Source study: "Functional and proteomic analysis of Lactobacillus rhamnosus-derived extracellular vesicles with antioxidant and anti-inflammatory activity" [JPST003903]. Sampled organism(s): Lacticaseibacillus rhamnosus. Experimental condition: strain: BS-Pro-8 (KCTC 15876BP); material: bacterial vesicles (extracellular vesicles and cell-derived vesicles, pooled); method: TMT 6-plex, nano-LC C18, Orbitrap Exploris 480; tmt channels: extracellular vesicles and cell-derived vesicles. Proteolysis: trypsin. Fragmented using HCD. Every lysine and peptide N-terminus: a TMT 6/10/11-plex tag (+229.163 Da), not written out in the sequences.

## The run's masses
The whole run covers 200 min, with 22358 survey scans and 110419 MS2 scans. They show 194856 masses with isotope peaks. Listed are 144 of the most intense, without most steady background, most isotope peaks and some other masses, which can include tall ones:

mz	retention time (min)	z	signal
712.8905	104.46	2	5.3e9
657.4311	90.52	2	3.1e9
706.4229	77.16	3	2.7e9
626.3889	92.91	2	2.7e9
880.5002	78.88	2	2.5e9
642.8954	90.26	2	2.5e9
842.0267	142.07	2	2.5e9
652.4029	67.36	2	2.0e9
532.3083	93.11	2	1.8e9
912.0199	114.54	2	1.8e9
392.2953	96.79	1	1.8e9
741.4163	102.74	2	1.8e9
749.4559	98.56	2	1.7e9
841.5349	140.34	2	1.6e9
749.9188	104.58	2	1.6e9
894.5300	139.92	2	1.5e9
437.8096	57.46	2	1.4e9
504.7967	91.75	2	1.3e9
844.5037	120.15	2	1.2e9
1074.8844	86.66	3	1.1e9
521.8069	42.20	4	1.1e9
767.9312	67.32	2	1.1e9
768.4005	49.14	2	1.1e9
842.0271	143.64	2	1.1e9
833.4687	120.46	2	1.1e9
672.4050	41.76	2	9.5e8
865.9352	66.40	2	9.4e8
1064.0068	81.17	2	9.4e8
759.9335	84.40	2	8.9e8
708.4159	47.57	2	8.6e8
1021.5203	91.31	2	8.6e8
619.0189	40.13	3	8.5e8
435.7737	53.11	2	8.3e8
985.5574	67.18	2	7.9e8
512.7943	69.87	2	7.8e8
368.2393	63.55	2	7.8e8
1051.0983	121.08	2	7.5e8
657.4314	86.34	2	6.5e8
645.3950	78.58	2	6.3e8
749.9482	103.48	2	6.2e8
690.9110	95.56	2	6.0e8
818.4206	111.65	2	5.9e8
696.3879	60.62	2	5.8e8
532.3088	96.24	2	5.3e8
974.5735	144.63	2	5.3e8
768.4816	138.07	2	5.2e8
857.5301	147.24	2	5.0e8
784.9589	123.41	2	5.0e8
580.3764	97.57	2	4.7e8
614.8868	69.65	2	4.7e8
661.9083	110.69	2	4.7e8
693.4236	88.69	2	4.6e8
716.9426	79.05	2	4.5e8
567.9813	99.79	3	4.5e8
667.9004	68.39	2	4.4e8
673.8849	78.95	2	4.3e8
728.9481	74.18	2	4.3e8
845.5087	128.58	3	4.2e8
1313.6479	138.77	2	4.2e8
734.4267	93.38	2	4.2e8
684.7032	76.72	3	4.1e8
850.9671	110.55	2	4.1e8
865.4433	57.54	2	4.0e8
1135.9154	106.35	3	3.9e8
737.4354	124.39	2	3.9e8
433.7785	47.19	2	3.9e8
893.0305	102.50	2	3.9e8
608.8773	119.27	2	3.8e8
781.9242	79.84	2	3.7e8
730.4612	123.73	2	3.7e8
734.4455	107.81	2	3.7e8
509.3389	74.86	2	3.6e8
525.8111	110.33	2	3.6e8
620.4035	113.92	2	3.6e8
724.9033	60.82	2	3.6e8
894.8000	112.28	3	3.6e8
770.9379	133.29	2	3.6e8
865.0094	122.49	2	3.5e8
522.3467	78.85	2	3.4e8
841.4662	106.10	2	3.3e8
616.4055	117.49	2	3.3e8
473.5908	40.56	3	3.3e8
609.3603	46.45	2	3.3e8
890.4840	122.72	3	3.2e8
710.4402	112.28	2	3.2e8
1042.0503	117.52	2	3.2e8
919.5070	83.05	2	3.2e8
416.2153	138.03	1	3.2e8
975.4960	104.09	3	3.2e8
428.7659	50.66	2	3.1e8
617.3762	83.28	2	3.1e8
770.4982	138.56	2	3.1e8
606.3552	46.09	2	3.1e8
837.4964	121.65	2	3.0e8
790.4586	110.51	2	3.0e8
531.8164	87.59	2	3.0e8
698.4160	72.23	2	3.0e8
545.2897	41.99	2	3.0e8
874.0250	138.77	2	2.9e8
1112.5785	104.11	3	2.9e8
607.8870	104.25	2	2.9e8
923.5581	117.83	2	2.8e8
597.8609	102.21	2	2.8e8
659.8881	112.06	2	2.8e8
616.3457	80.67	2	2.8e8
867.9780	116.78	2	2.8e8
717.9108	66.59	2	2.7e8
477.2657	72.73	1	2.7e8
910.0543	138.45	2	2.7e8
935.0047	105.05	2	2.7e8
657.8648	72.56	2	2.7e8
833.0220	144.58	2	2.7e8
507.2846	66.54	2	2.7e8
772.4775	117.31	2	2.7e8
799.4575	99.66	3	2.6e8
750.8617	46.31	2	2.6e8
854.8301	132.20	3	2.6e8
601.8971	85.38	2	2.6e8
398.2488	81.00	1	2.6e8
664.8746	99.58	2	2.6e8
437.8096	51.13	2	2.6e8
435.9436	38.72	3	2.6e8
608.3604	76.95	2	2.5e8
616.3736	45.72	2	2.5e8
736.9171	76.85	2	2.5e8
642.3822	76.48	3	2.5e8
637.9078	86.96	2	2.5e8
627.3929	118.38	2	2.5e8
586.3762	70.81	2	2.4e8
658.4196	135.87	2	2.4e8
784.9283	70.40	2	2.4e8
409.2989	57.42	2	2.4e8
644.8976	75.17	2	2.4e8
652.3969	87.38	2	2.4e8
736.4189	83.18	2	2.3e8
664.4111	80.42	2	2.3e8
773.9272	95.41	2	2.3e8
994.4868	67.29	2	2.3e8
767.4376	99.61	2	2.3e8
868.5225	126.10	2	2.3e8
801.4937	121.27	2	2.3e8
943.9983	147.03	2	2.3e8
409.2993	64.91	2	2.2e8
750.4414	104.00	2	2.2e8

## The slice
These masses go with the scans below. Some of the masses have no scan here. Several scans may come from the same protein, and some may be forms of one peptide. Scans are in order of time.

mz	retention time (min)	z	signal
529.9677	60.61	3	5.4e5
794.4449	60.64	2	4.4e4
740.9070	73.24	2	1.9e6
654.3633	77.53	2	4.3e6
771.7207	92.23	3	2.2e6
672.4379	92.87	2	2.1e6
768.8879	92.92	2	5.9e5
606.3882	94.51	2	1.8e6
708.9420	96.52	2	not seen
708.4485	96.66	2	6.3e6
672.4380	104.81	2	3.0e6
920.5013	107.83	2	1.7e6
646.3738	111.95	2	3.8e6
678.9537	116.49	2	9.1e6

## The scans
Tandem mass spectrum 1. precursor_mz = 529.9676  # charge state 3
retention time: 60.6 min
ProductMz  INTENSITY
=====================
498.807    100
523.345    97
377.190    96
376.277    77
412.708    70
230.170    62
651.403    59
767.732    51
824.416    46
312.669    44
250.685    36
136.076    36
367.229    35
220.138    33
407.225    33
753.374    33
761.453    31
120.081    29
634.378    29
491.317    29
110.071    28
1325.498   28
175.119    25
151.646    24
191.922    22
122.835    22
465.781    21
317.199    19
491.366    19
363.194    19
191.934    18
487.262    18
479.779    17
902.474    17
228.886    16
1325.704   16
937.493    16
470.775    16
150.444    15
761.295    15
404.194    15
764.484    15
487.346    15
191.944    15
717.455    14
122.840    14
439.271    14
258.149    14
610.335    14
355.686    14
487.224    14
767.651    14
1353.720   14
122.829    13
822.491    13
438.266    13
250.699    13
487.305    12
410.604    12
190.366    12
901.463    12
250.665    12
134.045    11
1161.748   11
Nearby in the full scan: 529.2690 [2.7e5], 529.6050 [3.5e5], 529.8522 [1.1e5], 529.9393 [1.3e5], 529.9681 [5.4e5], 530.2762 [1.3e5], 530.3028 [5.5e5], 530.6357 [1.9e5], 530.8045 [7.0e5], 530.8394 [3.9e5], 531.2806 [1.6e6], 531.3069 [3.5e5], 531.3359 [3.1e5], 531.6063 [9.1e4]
Possible identities:
1. HQEEALQFK 99%
Protein: XRE family transcriptional regulator (E6L36_09860, A0AB74IDE8)
Fragment annotation:
imm. H 110.071
imm. F 120.081
intact tag 230.170
b3++ 312.669
b1 367.229
y1 376.277
b4++ 377.190
b5-NH3++ 404.194
b5++ 412.708
y2 523.345
y3-NH3 634.378
y3 651.403
b4 753.374
y4 764.484
b5 824.416
b6 937.493

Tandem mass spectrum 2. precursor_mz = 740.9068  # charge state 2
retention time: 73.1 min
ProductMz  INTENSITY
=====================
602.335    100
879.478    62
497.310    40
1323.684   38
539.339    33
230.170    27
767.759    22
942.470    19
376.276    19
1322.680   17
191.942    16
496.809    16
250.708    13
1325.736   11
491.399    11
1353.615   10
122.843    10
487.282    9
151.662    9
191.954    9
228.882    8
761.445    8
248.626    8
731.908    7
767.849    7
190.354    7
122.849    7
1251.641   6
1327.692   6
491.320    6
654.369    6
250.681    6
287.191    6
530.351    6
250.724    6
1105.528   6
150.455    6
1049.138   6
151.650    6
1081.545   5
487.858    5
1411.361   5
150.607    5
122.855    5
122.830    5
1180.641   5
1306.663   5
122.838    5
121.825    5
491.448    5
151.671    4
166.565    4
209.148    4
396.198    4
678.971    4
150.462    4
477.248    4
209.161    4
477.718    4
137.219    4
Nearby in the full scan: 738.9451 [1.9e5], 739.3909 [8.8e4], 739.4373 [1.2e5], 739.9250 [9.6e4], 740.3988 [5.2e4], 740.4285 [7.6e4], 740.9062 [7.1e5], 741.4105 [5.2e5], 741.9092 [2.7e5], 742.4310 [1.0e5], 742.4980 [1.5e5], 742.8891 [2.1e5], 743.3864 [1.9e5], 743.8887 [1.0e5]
Possible identities:
1. GLSDPQDYK 90%
Protein: XRE family transcriptional regulator (E6L36_09860, A0AB74IDE8)
Fragment annotation:
intact tag 230.170
b1 287.191
y1 376.276
y2 539.339
b4 602.335
y3 654.369
parent-H2O++ 731.908
y5 879.478
b7 942.470
y7 1081.545
b8 1105.528

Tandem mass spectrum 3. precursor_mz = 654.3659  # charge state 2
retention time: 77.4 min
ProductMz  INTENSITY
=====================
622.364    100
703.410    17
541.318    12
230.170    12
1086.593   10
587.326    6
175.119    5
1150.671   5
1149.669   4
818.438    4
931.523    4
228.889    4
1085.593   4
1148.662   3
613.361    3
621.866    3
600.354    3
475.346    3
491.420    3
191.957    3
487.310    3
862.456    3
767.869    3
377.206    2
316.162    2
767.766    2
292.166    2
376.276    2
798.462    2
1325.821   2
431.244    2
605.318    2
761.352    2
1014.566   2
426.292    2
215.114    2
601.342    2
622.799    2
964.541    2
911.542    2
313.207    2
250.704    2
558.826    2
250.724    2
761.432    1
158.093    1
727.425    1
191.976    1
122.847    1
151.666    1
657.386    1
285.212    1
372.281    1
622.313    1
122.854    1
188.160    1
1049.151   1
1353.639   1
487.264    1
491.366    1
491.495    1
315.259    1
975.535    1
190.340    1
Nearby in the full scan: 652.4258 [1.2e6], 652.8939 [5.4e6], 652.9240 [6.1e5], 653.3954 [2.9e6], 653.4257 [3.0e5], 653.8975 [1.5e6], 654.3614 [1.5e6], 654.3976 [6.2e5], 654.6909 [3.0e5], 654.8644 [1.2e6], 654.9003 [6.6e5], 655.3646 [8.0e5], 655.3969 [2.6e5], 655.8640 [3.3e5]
Possible identities:
1. M[Oxidation]IVNLPYGR 90%
Protein: XRE family transcriptional regulator (E6L36_09860, A0AB74IDE8)
Fragment annotation:
y1-NH3 158.093
y1 175.119
y2-NH3 215.114
intact tag 230.170
b1 377.206
b2-CH4SO 426.292
b4 703.410
b5-H2O 798.462
y7 818.438
y8 931.523

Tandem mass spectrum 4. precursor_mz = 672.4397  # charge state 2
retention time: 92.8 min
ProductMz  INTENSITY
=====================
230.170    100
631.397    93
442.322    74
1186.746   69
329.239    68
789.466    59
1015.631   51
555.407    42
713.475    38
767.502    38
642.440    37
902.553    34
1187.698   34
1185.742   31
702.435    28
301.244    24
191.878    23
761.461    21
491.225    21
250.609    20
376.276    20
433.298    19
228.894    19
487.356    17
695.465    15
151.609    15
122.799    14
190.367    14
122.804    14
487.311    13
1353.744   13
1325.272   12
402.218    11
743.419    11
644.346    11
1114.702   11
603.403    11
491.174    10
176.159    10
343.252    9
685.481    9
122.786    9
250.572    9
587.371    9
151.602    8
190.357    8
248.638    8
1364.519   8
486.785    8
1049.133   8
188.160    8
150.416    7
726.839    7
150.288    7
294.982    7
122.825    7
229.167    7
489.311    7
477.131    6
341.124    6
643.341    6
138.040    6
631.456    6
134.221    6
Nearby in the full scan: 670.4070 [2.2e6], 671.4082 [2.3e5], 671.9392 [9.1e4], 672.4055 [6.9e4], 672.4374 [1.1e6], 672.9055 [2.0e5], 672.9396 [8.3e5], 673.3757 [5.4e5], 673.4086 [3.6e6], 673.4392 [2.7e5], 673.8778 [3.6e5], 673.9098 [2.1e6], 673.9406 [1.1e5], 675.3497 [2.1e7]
Possible identities:
1. VLIGVAEGK 95%
Protein: SsrA-binding protein (smpB, A0A0D6UBH5)
Fragment annotation:
intact tag 230.170
a1 301.244
b1 329.239
y1 376.276
y2 433.298
b2 442.322
b3 555.407
y6 789.466
y7 902.553
y8 1015.631

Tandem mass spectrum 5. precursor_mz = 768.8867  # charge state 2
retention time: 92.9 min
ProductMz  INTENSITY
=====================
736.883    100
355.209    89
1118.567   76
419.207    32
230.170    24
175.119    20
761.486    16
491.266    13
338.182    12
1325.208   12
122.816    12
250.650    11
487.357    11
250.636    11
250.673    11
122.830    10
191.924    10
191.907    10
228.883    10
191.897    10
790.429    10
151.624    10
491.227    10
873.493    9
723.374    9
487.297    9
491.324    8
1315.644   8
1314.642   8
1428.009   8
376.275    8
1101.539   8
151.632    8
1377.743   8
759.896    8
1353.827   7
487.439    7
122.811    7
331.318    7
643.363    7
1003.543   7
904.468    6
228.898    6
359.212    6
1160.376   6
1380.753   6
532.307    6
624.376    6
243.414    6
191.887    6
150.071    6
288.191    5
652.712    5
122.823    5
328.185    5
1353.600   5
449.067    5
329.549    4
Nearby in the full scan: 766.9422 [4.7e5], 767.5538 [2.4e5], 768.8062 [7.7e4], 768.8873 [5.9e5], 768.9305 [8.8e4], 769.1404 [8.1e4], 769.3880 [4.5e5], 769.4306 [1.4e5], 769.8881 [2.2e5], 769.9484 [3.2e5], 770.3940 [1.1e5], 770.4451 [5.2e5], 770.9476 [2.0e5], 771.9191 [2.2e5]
Possible identities:
1. EGNLFNVDPM[Oxidation]R 85%
Protein: SsrA-binding protein (smpB, A0A0D6UBH5)
Fragment annotation:
y1 175.119
intact tag 230.170
y3-CH4SO 355.209
b1 359.212
y3 419.207
b4 643.363
parent-CH4SO++ 736.883
b5 790.429
b6 904.468
b7 1003.543
b8-NH3 1101.539
b8 1118.567

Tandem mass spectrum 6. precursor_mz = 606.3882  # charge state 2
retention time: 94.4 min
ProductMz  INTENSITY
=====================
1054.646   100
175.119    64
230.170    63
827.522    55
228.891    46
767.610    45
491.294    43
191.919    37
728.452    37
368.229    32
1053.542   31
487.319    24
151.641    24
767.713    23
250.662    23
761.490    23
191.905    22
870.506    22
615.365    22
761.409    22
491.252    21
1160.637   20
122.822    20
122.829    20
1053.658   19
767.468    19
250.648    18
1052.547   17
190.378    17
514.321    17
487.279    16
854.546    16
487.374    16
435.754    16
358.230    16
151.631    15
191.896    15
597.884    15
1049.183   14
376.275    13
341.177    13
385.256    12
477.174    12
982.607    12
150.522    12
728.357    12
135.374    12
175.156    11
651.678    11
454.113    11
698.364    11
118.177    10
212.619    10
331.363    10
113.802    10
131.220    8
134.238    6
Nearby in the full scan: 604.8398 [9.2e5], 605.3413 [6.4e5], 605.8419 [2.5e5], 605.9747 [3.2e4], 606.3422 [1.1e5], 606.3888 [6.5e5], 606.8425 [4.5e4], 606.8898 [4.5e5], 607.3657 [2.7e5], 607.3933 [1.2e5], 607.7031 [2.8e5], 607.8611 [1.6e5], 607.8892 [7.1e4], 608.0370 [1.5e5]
Possible identities:
1. QGVTLVPLR 99%
Protein: SsrA-binding protein (smpB, A0A0D6UBH5)
Fragment annotation:
y1 175.119
intact tag 230.170
b1 358.230
y3-NH3 368.229
y3 385.256
b3 514.321
b4 615.365
b5 728.452
b6 827.522
y8 854.546

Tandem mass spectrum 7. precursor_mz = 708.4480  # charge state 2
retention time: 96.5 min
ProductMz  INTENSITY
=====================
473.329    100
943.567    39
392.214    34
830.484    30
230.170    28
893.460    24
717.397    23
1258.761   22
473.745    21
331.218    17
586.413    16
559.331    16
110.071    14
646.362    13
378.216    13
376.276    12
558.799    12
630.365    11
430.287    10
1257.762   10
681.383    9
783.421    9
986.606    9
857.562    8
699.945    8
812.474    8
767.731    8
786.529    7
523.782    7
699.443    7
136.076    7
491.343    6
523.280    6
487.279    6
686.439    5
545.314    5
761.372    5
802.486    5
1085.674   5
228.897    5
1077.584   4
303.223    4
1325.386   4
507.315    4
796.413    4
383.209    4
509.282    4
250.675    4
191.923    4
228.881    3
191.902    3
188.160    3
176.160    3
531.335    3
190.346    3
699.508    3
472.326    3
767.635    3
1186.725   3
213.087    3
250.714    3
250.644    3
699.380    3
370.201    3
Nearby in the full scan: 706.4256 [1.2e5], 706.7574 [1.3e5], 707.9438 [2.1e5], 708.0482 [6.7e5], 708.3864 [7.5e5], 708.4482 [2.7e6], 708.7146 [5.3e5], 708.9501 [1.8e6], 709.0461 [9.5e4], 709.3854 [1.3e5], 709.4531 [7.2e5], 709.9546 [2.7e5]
Possible identities:
1. TVEASIIPK 99%
Protein: XRE family transcriptional regulator (E6L36_09860, A0AB74IDE8)
Fragment annotation:
intact tag 230.170
a1 303.223
b1 331.218
y1 376.276
b2 430.287
y2 473.329
a3 531.335
b3 559.331
y3 586.413
b4 630.365
parent-H2O++ 699.443
parent-H2O++ iso1 699.945
b5 717.397
y5 786.529
a6 802.486
b6-H2O 812.474
b6 830.484
y6 857.562
b7 943.567
y7 986.606
y8 1085.674
Apparently also in the isolation window: ISDTHYVALPDSSMK (3+, m/z 708.05): y2 507.315, b3 545.314, b4 646.362, y4 681.383, b5 783.421, y5 796.413, y6 893.460, y8 1077.584

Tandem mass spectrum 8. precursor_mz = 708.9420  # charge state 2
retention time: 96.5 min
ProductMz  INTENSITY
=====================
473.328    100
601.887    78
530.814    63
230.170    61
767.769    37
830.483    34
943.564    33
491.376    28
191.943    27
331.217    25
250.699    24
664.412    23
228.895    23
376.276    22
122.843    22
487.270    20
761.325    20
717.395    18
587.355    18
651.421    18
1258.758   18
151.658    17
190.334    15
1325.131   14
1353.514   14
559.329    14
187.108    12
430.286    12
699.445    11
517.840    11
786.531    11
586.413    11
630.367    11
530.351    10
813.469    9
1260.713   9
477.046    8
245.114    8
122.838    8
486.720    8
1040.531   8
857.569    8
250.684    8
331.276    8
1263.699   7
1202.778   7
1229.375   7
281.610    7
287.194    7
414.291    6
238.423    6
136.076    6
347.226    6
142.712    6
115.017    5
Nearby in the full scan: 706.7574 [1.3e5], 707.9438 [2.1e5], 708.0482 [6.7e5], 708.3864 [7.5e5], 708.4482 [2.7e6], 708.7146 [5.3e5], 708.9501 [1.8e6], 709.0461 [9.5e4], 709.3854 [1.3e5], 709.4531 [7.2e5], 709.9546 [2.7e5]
Possible identities:
1. TVEASIIPK picked at isotope +1 90%
Protein: XRE family transcriptional regulator (E6L36_09860, A0AB74IDE8)
Fragment annotation:
intact tag 230.170
b1 331.217
y1 376.276
b2 430.286
y2 473.328
b3 559.329
y3 586.413
b4 630.367
parent-H2O++ 699.445
b5 717.395
y5 786.531
b6 830.483
y6 857.569
b7 943.564

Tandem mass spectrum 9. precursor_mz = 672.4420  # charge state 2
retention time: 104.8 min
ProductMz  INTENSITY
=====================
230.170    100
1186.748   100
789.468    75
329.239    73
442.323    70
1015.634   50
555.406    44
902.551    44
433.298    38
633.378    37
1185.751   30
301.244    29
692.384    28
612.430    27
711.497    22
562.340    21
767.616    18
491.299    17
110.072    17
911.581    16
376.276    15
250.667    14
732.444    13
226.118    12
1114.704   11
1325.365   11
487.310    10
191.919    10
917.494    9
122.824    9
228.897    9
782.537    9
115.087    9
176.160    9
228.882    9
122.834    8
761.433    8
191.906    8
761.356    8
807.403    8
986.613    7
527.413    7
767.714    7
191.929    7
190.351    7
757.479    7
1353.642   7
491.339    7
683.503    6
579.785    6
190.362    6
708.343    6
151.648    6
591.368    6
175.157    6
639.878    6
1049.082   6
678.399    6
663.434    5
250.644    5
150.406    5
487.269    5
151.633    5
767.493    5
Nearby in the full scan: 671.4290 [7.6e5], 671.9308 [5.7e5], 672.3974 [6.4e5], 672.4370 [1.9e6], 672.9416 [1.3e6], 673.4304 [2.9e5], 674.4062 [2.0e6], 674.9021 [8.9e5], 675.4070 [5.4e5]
The same precursor as scan 4, but 12 min later. Shared peaks include scan 4's b1, b2, b3, y1, y2, y6, y7 and y8.
Possible identities:
1. VLIGVAEGK 90%
Protein: SsrA-binding protein (smpB, A0A0D6UBH5)
Fragment annotation:
intact tag 230.170
a1 301.244
b1 329.239
y1 376.276
y2 433.298
b2 442.323
a3 527.413
b3 555.406
y3 562.340
b4 612.430
y4 633.378
parent-H2O++ 663.434
a5 683.503
b5 711.497
y5 732.444
b6 782.537
y6 789.468
y7 902.551
b7 911.581
y8 1015.634

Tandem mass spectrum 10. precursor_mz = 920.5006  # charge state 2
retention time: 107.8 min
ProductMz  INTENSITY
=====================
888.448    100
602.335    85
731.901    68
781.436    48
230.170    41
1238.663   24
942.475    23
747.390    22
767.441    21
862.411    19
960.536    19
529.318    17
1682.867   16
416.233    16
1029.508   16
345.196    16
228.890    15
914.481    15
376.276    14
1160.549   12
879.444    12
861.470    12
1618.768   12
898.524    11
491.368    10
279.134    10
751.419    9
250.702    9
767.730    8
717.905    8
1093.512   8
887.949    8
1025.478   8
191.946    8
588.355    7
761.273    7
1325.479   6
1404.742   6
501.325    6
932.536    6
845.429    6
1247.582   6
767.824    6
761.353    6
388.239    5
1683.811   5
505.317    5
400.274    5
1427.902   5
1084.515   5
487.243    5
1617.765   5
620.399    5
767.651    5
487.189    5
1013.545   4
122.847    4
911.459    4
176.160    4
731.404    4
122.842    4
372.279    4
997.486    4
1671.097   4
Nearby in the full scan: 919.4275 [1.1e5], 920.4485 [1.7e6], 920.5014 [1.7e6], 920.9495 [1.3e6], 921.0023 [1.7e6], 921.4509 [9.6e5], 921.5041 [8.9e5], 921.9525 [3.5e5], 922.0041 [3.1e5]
Compared with scan 2, this peptide measures about 359.19 Da heavier. The peaks in common include that scan's b4 and b7. Shifted by that mass: that scan's y2 to 898.524 (y5 here), y3 to 1013.545 (y6 here), y5 to 1238.663 (y8 here).
Possible identities:
1. GLSDPQDYKVPY 98%
Protein: XRE family transcriptional regulator (E6L36_09860, A0AB74IDE8)
Fragment annotation:
intact tag 230.170
y2 279.134
a2 372.279
b2 400.274
b4 602.335
int(YKV) 620.399
b9++ 731.901
b10++ 781.436
int(PQDYK) 861.470
y5 898.524
a7 914.481
b7 942.475
int(PQDYKV) 960.536
y6 1013.545
y8 1238.663

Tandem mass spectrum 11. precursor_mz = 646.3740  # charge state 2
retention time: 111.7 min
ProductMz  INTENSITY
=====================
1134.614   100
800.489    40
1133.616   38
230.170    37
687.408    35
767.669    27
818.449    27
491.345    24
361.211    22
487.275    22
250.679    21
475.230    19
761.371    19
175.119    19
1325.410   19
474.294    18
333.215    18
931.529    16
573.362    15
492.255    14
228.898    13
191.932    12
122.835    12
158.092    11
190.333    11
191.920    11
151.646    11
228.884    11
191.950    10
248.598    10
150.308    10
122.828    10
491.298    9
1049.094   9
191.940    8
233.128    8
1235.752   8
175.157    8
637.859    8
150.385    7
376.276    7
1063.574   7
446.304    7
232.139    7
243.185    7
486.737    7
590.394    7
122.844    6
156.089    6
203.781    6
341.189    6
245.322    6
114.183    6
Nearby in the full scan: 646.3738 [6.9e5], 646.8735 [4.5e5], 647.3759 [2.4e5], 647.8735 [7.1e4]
Against scan 3, this peptide measures about 15.98 Da lighter. The peaks in common include scan 3's y1, y7 and y8.
Possible identities:
1. MIVNLPYGR 99%
Protein: XRE family transcriptional regulator (E6L36_09860, A0AB74IDE8)
Fragment annotation:
y1-NH3 158.092
y1 175.119
intact tag 230.170
y2 232.139
a1 333.215
b1 361.211
b2 474.294
y4-NH3 475.230
y4 492.255
b3 573.362
parent-NH3++ 637.859
b4 687.408
b5 800.489
y7 818.449
y8 931.529

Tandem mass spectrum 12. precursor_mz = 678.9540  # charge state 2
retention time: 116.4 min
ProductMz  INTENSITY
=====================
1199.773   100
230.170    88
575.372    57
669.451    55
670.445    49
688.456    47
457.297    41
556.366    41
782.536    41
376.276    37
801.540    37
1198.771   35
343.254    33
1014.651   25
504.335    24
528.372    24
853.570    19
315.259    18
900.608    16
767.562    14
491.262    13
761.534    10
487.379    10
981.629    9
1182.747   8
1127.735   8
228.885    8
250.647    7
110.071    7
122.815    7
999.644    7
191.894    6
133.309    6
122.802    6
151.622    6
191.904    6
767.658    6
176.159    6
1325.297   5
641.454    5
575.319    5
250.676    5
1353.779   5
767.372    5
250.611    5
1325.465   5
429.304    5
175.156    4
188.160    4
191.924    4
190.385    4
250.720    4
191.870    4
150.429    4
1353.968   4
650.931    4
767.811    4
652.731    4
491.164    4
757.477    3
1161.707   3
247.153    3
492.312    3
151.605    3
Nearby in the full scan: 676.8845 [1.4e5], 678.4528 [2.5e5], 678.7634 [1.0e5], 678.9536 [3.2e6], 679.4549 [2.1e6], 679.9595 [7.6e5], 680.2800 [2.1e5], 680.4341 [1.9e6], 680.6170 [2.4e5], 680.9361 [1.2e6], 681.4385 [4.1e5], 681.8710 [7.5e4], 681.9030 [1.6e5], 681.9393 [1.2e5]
Possible identities:
1. LNVLIAQK 99%
Protein: XRE family transcriptional regulator (E6L36_09860, A0AB74IDE8)
Fragment annotation:
intact tag 230.170
a1 315.259
b1 343.254
y1 376.276
a2 429.304
b2 457.297
y2 504.335
a3 528.372
b3 556.366
y3 575.372
a4 641.454
b4 669.451
parent-NH3++ 670.445
y4 688.456
b5 782.536
y5 801.540
b6 853.570
y6 900.608
b7 981.629
y7 1014.651

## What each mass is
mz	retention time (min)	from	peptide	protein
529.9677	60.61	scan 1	HQEEALQFK	XRE family transcriptional regulator (A0AB74IDE8)
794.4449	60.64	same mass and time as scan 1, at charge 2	HQEEALQFK	XRE family transcriptional regulator (A0AB74IDE8)
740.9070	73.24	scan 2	GLSDPQDYK	XRE family transcriptional regulator (A0AB74IDE8)
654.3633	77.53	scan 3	M[Oxidation]IVNLPYGR	XRE family transcriptional regulator (A0AB74IDE8)
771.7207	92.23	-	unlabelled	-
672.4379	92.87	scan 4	VLIGVAEGK	smpB
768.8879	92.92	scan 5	EGNLFNVDPM[Oxidation]R	smpB
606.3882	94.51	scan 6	QGVTLVPLR	smpB
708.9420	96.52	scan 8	TVEASIIPK picked at isotope +1	XRE family transcriptional regulator (A0AB74IDE8)
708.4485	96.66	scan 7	TVEASIIPK	XRE family transcriptional regulator (A0AB74IDE8)
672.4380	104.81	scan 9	VLIGVAEGK	smpB
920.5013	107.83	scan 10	GLSDPQDYKVPY	XRE family transcriptional regulator (A0AB74IDE8)
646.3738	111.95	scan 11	MIVNLPYGR	XRE family transcriptional regulator (A0AB74IDE8)
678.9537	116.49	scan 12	LNVLIAQK	XRE family transcriptional regulator (A0AB74IDE8)

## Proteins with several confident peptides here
- Scans 1, 2, 3, 7, 8, 10, 11 and 12: 6 peptides of XRE family transcriptional regulator (E6L36_09860, A0AB74IDE8). These scans cover residues 6-13, 123-134, 148-156 and 202-219 of its 219 residues.
- Scans 4, 5, 6 and 9: 3 peptides of SsrA-binding protein (smpB, A0A0D6UBH5). These scans cover residues 74-84, 105-113 and 123-131 of its 157 residues.